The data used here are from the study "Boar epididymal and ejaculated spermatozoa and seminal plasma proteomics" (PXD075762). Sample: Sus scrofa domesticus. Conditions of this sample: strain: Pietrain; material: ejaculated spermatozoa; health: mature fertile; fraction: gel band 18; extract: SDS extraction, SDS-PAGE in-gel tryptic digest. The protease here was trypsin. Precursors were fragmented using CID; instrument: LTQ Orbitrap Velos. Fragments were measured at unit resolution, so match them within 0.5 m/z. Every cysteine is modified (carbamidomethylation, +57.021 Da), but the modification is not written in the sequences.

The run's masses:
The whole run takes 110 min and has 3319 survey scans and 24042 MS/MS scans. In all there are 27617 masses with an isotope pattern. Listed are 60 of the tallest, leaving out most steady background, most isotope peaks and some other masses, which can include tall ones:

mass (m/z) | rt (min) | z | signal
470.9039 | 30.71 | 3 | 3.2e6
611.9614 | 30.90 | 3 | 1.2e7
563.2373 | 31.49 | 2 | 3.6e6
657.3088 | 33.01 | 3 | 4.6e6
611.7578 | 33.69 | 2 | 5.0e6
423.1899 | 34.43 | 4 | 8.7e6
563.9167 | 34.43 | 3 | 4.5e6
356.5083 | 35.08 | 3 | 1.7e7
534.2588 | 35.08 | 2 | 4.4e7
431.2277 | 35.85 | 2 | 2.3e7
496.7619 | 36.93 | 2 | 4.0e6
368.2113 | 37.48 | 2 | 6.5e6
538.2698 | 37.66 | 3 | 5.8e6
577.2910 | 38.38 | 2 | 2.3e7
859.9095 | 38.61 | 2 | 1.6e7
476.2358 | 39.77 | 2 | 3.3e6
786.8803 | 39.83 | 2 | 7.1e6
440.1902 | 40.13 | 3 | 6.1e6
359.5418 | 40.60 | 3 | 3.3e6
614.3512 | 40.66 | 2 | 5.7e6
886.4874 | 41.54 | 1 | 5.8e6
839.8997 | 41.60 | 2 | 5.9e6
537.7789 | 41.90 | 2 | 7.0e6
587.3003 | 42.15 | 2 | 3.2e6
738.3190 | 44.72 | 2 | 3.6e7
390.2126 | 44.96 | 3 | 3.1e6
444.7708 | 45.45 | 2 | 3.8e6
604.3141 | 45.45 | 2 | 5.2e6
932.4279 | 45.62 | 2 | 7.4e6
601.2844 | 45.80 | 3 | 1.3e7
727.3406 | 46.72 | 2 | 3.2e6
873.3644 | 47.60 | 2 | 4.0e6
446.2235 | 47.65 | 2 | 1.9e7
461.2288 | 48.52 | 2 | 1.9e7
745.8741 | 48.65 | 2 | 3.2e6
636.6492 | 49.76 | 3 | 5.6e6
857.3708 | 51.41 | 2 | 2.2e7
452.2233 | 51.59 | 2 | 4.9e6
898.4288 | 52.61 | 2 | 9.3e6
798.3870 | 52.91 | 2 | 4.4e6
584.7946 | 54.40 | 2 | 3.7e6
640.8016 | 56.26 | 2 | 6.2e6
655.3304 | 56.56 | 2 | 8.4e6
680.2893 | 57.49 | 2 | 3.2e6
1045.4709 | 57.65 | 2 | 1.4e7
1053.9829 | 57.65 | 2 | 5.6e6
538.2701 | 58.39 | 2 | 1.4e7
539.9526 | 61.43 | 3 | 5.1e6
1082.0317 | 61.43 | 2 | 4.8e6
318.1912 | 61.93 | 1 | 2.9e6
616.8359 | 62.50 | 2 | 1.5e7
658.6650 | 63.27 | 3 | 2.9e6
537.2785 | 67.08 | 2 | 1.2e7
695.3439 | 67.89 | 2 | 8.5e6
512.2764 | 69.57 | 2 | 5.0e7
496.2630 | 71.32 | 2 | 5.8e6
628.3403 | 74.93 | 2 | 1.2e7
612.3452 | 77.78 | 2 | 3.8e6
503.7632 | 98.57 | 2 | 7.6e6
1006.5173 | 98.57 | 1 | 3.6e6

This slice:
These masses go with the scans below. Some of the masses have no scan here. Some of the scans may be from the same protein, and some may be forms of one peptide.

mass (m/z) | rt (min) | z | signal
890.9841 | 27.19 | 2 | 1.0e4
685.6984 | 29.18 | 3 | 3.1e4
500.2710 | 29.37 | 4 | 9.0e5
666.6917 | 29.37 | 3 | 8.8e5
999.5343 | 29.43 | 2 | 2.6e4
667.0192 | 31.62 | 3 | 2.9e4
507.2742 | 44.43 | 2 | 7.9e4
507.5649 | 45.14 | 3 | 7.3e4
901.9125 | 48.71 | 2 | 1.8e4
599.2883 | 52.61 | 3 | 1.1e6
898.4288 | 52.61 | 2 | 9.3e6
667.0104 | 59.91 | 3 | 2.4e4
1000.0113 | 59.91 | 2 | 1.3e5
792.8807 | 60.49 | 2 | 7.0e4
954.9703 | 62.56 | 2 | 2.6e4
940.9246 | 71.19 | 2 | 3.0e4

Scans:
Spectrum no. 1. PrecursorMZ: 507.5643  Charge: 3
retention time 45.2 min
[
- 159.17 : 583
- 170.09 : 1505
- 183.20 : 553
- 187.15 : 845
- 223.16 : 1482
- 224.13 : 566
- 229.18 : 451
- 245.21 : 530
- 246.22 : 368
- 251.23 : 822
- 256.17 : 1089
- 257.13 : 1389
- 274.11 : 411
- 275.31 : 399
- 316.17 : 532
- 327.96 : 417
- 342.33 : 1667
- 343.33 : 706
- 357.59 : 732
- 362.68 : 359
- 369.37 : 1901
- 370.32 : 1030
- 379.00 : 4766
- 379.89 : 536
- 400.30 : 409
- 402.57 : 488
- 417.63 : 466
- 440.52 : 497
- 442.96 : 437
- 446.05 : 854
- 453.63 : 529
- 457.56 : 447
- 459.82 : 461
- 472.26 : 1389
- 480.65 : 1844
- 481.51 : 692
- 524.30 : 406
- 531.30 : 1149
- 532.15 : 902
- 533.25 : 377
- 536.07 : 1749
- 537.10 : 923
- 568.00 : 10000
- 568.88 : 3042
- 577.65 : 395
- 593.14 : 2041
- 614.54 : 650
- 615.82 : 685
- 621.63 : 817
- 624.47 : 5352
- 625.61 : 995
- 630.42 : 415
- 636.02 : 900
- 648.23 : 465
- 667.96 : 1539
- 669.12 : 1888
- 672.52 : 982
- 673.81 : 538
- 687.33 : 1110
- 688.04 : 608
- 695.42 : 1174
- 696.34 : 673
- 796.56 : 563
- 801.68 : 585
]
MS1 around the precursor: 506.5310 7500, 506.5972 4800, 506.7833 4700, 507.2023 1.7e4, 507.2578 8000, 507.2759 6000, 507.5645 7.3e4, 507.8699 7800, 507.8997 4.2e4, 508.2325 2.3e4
Annotated peaks:
y3 +CHR 472.26
y5 +SI 672.52
y9++ 568.00
y9+++ 379.00
y10++ +L 624.47
y11++ +S 667.96
b2 +WS 274.11
b11++ 673.81
b2-H2O 256.17
Assignment: WSLPMAM[Dioxidation]SICHR
Est. probability: 75%
Alternatives: WSLPM[Dioxidation]AMSICHR (10%)
The peaks do not settle the modification site.
From: Succinate dehydrogenase cytochrome b560 subunit, mitochondrial (SDHC, D0VWV4)

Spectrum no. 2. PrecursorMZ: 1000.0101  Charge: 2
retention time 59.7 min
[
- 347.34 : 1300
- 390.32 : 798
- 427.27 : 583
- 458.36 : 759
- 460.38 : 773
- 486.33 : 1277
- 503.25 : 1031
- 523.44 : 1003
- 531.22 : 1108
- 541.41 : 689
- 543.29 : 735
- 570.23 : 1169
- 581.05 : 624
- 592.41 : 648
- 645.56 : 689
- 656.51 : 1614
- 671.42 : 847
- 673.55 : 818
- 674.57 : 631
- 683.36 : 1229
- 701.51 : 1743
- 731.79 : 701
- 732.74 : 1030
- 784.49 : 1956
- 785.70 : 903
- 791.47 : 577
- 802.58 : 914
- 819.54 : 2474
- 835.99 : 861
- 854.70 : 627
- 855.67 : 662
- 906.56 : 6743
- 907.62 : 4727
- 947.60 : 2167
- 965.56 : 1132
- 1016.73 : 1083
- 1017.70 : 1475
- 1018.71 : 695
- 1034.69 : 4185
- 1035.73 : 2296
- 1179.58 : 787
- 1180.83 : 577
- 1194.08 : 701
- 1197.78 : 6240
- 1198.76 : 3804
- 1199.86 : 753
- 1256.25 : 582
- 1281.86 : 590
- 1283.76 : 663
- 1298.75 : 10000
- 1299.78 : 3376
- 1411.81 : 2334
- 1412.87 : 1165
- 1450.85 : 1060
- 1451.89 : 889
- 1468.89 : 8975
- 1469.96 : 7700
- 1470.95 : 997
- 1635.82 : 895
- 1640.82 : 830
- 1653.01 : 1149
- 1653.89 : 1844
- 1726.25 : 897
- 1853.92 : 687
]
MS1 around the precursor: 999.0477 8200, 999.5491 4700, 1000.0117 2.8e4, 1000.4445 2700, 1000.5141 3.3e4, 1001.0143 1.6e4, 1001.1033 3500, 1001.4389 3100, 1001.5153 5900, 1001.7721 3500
Annotated peaks:
y3 +SIK 347.34
y4 +L 460.38
y6 +NA 645.56
y8 +SS 819.54
y9 +S 906.56
y10 +Q 1034.69
y11 +Y 1197.78
y12 +T 1298.75
y13 +L 1411.81
y14 +G 1468.89
y15++ +I 791.47
b5 531.22
b7 +GL 701.51
b9 +TY 965.56
b16 1653.01
y10-H2O 1016.73
y10-NH3 1017.70
y11-H2O 1179.58
y12-NH3 1281.86
y17-H2O++ 854.70
b7-H2O 683.36
b8-H2O 784.49
b9-H2O 947.60
b16-NH3 1635.82
a4 390.32
a7 673.55
b8 or y8-NH3 802.58
y14-H2O or b14-H2O 1450.85
y9 M+1 907.62
y10-NH3 M+1 1018.71
y10 M+1 1035.73
y11 M+1 1198.76
y12 M+1 1299.78
y13 M+1 1412.87
y14 M+1 1469.96
Assignment: LCSGIGLTYQSSSNALSIK
Est. probability: 99%
From: Porcine seminal protein I (PSP-I, A0A8D1XVC0)

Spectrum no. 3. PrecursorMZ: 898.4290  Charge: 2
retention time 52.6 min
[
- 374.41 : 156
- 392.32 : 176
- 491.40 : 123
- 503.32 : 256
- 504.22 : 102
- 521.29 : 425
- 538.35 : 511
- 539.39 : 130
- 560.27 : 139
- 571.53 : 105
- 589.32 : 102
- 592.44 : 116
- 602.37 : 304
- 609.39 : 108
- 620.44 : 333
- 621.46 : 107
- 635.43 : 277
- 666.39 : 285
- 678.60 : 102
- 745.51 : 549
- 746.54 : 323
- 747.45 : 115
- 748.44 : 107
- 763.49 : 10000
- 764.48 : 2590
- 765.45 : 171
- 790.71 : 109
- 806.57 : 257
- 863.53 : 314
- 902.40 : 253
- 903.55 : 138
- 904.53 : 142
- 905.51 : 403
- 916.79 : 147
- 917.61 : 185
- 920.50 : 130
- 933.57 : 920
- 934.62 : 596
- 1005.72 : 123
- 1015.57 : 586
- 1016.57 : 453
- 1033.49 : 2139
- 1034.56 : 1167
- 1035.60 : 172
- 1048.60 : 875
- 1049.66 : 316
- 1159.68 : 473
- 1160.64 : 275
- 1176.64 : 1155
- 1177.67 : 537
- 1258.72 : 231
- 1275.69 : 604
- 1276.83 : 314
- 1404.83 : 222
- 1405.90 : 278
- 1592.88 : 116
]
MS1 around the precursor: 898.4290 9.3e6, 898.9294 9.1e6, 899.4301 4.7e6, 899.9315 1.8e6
Annotated peaks:
y5 538.35
y6 +A 609.39
y7 +G 666.39
y8 +P 763.49
y10 +GL 933.57
y11 +D 1048.60
y12 +Q 1176.64
y13 +V 1275.69
y14 +E 1404.83
b5 620.44
b7 +QD 863.53
b8 +G 920.50
b9 +L 1033.49
y8-H2O 745.51
b4-H2O 503.32
b5-H2O 602.37
b8-H2O 902.40
b9-H2O 1015.57
b4-H2O M+1 504.22
y5 M+1 539.39
b5 M+1 621.46
y8-H2O M+1 746.54
y8 M+1 764.48
y10 M+1 934.62
b9 M+1 1034.56
y11 M+1 1049.66
y12 M+1 1177.67
y13 M+1 1276.83
Assignment: EYVEVQDGLPGAGNYGK
Est. probability: 99%
From: Porcine seminal protein I (PSP-I, A0A8D1XVC0)

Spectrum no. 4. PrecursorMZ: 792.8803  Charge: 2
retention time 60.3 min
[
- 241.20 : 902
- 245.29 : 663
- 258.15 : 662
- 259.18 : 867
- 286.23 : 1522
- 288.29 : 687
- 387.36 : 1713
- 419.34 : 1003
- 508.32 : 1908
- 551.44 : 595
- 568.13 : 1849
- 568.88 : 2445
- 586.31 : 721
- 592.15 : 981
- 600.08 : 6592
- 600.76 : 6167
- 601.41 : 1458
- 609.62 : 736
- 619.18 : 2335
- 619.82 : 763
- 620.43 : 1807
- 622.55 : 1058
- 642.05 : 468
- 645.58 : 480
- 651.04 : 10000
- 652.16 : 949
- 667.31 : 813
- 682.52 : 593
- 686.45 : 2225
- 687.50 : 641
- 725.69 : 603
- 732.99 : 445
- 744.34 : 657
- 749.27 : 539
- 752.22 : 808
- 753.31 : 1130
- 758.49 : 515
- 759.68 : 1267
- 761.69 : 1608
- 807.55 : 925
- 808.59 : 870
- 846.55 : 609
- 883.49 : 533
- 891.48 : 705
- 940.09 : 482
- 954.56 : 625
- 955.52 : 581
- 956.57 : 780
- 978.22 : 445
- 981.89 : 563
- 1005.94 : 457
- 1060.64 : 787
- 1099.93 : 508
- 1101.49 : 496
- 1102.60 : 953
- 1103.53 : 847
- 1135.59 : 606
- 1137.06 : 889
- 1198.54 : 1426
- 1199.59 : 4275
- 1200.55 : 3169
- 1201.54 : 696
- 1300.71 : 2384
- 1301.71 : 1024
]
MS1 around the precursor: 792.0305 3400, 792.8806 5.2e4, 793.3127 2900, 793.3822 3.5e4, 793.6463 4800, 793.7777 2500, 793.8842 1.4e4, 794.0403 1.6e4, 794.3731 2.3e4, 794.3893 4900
Annotated peaks:
y2 +LR 288.29
y4 +YG 508.32
y7 +GEL 807.55
y9 +MM[Dioxidation] 1101.49
y9++ 551.44
y10 +P 1198.54
y10++ 600.08
b2 +WV 286.23
b3 +T 387.36
a2 258.15
Assignment: WVTPMM[Dioxidation]GELYGLR
Est. probability: 50%
Alternatives: WVTPM[Dioxidation]MGELYGLR (40%)
The peaks do not settle the modification site.
From: NADH dehydrogenase [ubiquinone] 1 alpha subcomplex subunit 13 (A0A4X1U4M8)

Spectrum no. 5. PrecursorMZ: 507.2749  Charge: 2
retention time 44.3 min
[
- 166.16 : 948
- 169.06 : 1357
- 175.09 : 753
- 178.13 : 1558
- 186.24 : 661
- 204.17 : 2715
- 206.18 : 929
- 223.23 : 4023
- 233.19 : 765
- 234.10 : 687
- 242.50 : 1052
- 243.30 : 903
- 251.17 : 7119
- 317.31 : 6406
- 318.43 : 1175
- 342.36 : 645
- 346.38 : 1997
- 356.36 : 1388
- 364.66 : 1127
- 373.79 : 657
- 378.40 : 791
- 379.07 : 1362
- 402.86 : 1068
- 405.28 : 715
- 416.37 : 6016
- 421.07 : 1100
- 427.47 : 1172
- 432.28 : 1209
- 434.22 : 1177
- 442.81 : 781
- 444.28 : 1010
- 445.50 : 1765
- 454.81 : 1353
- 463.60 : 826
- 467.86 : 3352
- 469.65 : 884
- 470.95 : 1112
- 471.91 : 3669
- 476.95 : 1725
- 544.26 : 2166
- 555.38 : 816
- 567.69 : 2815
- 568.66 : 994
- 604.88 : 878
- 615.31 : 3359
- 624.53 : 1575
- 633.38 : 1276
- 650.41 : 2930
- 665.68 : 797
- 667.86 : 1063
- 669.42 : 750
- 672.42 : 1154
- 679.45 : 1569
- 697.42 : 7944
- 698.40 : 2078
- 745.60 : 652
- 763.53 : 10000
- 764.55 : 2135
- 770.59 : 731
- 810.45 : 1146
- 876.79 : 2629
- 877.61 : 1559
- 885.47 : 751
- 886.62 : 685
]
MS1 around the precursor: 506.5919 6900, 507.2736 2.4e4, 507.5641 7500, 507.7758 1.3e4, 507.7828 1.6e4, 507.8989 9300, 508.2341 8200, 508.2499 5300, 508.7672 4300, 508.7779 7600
Annotated peaks:
y2 +GK 204.17
y3 +L 317.31
y4 +D 432.28
y5 +W[Dioxidation] 650.41
y6 +I 763.53
b2 +HL 251.17
b5 +IW[Dioxidation]D 697.42
b6 +L 810.45
y2-H2O 186.24
y5-NH3 633.38
y6-H2O 745.60
b2-H2O 233.19
b3-H2O 346.38
b5-H2O 679.45
a2 223.23
a5 669.42
b5 M+1 698.40
y6 M+1 764.55
Assignment: HLIW[Dioxidation]DLGK
Est. probability: 90%
From: Succinate dehydrogenase cytochrome b560 subunit, mitochondrial (SDHC, D0VWV4)

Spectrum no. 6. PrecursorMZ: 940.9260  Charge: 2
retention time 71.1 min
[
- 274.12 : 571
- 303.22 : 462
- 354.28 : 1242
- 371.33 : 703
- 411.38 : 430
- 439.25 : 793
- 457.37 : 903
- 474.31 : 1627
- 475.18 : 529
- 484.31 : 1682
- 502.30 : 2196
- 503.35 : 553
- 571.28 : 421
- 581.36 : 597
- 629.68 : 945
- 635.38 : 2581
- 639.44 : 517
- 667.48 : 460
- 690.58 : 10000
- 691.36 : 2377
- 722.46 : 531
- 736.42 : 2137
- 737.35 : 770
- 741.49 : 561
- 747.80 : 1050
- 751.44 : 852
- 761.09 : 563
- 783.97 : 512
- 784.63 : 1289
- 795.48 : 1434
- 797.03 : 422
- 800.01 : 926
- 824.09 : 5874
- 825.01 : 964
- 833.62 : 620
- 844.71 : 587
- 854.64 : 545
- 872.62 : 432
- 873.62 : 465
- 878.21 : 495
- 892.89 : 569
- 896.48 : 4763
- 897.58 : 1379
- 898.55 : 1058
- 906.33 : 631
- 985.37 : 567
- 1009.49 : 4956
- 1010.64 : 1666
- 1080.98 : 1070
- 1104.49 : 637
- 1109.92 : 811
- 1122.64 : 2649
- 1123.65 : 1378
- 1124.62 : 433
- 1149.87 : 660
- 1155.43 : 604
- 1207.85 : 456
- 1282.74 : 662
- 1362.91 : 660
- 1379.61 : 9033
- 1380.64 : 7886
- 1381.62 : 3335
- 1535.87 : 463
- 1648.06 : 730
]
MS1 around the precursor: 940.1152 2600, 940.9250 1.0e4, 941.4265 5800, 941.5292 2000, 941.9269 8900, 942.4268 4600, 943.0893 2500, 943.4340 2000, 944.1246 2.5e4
Annotated peaks:
y5 635.38
y6 +T 736.42
y7 +C 896.48
y8 +L 1009.49
y9 +I 1122.64
y10 +C 1282.74
y11 +P 1379.61
y11++ 690.58
y13++ +PL 795.48
y14++ +G 824.09
b5 502.30
b8 +PCI 872.62
y4-H2O 457.37
b3-H2O 274.12
b4-H2O 371.33
b5-H2O 484.31
b6-H2O 581.36
b7-H2O 741.49
b8-H2O 854.64
a5 474.31
b5 M+1 503.35
y6 M+1 737.35
y7 M+1 897.58
y8 M+1 1010.64
y9 M+1 1123.65
y11 M+1 1380.64
Assignment: SFGPLPCILCTCQDGR
Est. probability: 99%
From: Chordin-like protein 2 isoform 1 (A0A480JPF6)

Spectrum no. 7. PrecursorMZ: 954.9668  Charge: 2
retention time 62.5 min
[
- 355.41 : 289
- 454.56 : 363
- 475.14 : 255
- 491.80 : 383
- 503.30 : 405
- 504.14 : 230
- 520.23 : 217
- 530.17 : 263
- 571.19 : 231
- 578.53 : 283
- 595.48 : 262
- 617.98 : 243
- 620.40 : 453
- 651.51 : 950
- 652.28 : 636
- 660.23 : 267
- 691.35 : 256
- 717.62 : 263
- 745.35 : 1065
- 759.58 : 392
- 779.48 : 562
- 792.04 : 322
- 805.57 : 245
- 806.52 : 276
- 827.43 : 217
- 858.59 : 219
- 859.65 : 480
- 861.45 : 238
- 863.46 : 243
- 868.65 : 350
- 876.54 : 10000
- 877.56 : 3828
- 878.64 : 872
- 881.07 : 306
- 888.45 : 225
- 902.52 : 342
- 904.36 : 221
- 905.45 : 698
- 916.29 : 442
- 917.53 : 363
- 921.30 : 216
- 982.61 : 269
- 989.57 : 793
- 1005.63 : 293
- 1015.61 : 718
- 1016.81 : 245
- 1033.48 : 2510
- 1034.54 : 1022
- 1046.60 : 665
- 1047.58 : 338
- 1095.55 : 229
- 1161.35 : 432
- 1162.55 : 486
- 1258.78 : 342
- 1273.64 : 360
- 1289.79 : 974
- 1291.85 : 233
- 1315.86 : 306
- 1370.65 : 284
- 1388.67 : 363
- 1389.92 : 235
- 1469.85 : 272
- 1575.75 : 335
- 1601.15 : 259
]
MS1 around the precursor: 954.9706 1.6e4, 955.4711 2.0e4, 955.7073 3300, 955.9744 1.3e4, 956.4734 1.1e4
Compared with scan 3, this peptide measures about 113.08 Da heavier. The peaks in common include that scan's b5, b7 and b9. Shifted by that mass: scan 3's y5 to 651.51 (y6 here), y7 to 779.48 (y8 here), y8 to 876.54 (y9 here), y10 to 1046.60 (y11 here), y12 to 1289.79 (y13 here).
Annotated peaks:
y6 651.51
y8 +GA 779.48
y9 +P 876.54
y10 +L 989.57
y11 +G 1046.60
y13 +QD 1289.79
y14 +V 1388.67
y15++ +E 759.58
b5 620.40
b7 +QD 863.46
b9 +GL 1033.48
b12 +PGA 1258.78
b13 +G 1315.86
b4-H2O 503.30
b8-H2O 902.52
b9-H2O 1015.61
b15-NH3 1575.75
y9 M+1 877.56
b9-H2O M+1 1016.81
b9 M+1 1034.54
y11 M+1 1047.58
Assignment: EYVEVQDGLPGAGNYGKL
Est. probability: 99%
From: Porcine seminal protein I (PSP-I, A0A8D1XVC0)

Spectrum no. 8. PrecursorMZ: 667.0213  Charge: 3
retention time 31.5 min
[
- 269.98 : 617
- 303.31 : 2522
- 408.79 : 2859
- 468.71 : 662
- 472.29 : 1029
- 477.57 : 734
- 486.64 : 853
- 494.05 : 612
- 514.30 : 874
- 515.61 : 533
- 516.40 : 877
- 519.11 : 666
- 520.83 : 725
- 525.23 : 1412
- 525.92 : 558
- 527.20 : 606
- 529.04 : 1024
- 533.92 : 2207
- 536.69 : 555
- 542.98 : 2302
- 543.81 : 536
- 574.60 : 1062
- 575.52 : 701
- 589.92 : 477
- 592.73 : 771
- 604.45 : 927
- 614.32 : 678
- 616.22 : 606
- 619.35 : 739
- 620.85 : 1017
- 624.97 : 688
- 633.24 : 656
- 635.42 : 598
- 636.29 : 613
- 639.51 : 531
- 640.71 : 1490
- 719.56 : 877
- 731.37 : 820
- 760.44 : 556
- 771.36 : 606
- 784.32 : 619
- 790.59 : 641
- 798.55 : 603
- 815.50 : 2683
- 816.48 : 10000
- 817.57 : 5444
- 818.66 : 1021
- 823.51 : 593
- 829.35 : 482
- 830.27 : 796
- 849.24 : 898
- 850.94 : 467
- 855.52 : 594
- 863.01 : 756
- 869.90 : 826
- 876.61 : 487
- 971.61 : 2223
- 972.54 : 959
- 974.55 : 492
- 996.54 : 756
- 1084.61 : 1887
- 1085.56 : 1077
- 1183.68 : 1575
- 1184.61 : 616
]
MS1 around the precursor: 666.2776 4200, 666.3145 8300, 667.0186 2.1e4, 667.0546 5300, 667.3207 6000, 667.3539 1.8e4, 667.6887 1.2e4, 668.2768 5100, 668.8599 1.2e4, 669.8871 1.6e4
Annotated peaks:
y2 +KR 303.31
y6 719.56
y7 +P 816.48
y7++ 408.79
y11++ 620.85
b6 516.40
b8 +ED 760.44
b10 +PN 971.61
b10++ 486.64
b11 +L 1084.61
b11++ 542.98
b12 +V 1183.68
b17++ 849.24
y7-H2O 798.55
b11-H2O++ 533.92
y7 M+1 817.57
b10 M+1 972.54
b11 M+1 1085.56
b12 M+1 1184.61
Assignment: AASGTKEDPNLVPSITN[Deamidated]KR
Est. probability: 70%
Alternatives: another sequence or form (30%)
From: Cytochrome c oxidase subunit 5B, mitochondrial (COX5B, Q5S3G4), if the peptide is right

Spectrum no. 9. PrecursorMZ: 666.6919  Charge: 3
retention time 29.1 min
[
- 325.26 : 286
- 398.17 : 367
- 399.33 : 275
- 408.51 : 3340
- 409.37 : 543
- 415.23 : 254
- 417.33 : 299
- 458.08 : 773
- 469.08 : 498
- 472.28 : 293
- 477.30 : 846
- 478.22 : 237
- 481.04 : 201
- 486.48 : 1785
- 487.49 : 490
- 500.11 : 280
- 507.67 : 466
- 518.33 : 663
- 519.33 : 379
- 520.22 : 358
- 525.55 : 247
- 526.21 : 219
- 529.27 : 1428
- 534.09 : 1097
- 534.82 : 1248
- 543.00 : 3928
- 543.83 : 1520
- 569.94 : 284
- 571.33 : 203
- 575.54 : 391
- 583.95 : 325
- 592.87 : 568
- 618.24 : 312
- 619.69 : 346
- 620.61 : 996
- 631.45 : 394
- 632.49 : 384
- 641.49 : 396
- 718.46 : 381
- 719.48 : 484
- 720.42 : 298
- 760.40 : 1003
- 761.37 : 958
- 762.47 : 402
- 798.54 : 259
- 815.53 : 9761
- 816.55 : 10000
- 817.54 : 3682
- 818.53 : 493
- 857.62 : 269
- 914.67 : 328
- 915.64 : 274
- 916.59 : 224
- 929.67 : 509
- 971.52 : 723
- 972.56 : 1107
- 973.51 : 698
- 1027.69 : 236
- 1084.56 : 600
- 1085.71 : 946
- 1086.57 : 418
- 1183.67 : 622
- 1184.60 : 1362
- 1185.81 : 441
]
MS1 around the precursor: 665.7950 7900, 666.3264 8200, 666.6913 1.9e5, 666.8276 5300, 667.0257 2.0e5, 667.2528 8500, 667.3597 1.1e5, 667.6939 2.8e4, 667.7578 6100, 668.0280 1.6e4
Annotated peaks:
y3 +NKR 417.33
y4 +T 518.33
y5 +I 631.45
y6 +S 718.46
y7 +P 815.53
y7++ 408.51
y8 +V 914.67
y9 +L 1027.69
b8 760.40
b10 +PN 971.52
b10++ 486.48
b11 +L 1084.56
b11++ 543.00
b12 +V 1183.67
b10-H2O++ 477.30
b11-H2O++ 534.09
Assignment: AASGTKEDPNLVPSITNKR
Est. probability: 99%
From: Cytochrome c oxidase subunit 5B, mitochondrial (COX5B, Q5S3G4)

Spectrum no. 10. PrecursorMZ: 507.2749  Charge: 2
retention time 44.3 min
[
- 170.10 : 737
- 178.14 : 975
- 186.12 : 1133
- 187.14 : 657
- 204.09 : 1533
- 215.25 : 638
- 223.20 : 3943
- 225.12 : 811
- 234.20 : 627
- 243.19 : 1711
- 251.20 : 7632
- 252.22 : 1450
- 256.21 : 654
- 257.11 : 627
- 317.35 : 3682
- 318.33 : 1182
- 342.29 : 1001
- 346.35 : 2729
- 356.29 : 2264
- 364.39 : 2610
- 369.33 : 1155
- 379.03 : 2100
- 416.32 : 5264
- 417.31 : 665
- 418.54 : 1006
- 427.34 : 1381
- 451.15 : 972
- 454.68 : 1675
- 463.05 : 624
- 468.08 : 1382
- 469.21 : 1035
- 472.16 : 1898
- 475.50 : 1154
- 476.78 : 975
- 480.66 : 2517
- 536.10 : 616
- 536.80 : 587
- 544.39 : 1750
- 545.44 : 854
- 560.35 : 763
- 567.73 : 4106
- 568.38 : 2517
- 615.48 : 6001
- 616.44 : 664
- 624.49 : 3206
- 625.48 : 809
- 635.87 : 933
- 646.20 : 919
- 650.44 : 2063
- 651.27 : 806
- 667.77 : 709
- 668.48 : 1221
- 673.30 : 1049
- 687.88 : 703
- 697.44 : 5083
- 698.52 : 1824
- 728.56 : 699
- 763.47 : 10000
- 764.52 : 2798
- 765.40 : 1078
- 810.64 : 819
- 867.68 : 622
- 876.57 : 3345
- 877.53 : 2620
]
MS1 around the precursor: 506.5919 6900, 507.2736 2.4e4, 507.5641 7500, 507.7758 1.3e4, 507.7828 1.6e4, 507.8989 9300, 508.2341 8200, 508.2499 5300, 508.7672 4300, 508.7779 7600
The same precursor as scan 5 and at about the same time. Shared peaks include that scan's b2, b5, b6, y2, y3, y5 and y6.
Annotated peaks:
y2 +GK 204.09
y3 +L 317.35
y5 +W[Dioxidation]D 650.44
y6 +I 763.47
y7 +L 876.57
b2 +HL 251.20
b3 +I 364.39
b5 +W[Dioxidation]D 697.44
b6 +L 810.64
b7 +G 867.68
y2-H2O 186.12
b2-NH3 234.20
b3-H2O 346.35
a2 223.20
y5 M+1 651.27
b5 M+1 698.52
y6 M+1 764.52
Assignment: HLIW[Dioxidation]DLGK
Est. probability: 90%
From: Succinate dehydrogenase cytochrome b560 subunit, mitochondrial (SDHC, D0VWV4)

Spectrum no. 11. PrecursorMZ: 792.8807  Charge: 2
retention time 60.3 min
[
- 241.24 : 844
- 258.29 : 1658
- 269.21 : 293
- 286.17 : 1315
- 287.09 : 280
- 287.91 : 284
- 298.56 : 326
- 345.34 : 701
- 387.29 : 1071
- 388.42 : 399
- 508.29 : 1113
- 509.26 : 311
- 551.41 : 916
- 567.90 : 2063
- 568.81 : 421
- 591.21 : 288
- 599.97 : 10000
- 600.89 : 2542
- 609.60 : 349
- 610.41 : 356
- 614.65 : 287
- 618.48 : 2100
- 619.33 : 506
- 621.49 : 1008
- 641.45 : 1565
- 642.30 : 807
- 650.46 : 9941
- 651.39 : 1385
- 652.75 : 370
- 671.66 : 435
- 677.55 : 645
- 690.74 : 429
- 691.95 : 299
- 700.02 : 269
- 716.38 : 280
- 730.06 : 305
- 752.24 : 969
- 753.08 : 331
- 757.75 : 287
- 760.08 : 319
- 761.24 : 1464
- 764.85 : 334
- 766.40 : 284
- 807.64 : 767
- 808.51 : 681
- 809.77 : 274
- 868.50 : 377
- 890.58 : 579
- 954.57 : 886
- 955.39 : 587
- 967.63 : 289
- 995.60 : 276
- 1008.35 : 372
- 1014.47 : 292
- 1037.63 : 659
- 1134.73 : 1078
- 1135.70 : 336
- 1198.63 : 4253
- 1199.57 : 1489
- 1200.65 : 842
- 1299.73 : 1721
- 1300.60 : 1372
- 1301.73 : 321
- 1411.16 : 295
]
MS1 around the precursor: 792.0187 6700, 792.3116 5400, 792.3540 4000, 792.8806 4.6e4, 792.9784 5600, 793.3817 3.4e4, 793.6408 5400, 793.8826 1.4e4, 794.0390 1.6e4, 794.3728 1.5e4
Annotated peaks:
y3 +GLR 345.34
y4 +Y 508.29
y5 +L 621.49
y7 +GE 807.64
y9++ +MM[Dioxidation] 551.41
y10 +P 1198.63
y10++ 599.97
y11 +T 1299.73
y11++ 650.46
y12++ +V 700.02
b2 +WV 286.17
b3 +T 387.29
y11-H2O++ 641.45
a2 258.29
b3 M+1 388.42
y4 M+1 509.26
y10 M+1 1199.57
y11 M+1 1300.60
Assignment: WVTPMM[Dioxidation]GELYGLR
Est. probability: 50%
Alternatives: WVTPM[Dioxidation]MGELYGLR (40%)
The peaks do not settle the modification site.
From: NADH dehydrogenase [ubiquinone] 1 alpha subcomplex subunit 13 (A0A4X1U4M8)

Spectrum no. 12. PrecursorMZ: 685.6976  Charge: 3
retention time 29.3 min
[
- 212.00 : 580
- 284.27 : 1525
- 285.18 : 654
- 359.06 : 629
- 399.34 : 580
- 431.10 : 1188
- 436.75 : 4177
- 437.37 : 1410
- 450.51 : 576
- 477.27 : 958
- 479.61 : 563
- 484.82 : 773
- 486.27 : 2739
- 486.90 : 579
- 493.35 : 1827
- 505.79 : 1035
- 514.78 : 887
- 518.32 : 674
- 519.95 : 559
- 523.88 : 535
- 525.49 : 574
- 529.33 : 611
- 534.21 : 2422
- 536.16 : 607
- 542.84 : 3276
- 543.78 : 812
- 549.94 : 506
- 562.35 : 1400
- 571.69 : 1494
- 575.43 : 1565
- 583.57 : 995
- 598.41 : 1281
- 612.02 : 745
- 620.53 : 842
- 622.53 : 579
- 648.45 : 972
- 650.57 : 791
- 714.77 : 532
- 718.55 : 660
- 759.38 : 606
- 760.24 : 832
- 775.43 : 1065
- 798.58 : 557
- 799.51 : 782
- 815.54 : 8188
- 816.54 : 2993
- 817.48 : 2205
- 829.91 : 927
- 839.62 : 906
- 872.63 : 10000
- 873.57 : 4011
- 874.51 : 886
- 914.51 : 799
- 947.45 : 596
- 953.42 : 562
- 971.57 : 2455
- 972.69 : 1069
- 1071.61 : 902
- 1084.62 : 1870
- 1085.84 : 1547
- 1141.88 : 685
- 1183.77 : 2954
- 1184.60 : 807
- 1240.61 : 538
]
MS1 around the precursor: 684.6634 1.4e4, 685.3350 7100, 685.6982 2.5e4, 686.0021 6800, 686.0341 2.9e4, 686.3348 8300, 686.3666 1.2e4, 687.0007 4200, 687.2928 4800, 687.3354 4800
Annotated peaks: none
Assignment: unknown

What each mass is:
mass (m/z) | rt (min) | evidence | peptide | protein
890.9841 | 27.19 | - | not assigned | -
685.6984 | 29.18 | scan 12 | not assigned | -
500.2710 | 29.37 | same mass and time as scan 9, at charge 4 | AASGTKEDPNLVPSITNKR | COX5B
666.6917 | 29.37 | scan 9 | AASGTKEDPNLVPSITNKR | COX5B
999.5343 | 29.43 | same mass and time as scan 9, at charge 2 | AASGTKEDPNLVPSITNKR | COX5B
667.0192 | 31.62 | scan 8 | AASGTKEDPNLVPSITN[Deamidated]KR (uncertain) | COX5B, if the peptide is right
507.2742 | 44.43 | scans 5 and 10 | HLIW[Dioxidation]DLGK | SDHC
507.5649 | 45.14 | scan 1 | WSLPMAM[Dioxidation]SICHR (site uncertain) | SDHC
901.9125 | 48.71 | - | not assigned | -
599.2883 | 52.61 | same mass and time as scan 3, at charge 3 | EYVEVQDGLPGAGNYGK | PSP-I
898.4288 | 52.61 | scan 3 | EYVEVQDGLPGAGNYGK | PSP-I
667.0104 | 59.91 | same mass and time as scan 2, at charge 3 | LCSGIGLTYQSSSNALSIK | PSP-I
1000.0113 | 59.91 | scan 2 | LCSGIGLTYQSSSNALSIK | PSP-I
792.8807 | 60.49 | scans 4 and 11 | WVTPMM[Dioxidation]GELYGLR (site uncertain) | NADH dehydrogenase [ubiquinone] 1 alpha subcomplex subunit 13 (A0A4X1U4M8)
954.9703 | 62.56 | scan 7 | EYVEVQDGLPGAGNYGKL | PSP-I
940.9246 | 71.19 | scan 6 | SFGPLPCILCTCQDGR | Chordin-like protein 2 isoform 1 (A0A480JPF6)

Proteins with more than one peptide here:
- Scans 1, 5 and 10: 2 peptides of Succinate dehydrogenase cytochrome b560 subunit, mitochondrial (SDHC, D0VWV4). These scans cover residues 61-72 and 134-141 of its 169 residues.
- Scans 2, 3 and 7: 3 peptides of Porcine seminal protein I (PSP-I, A0A8D1XVC0). These scans cover residues 77-112 of its 132 residues.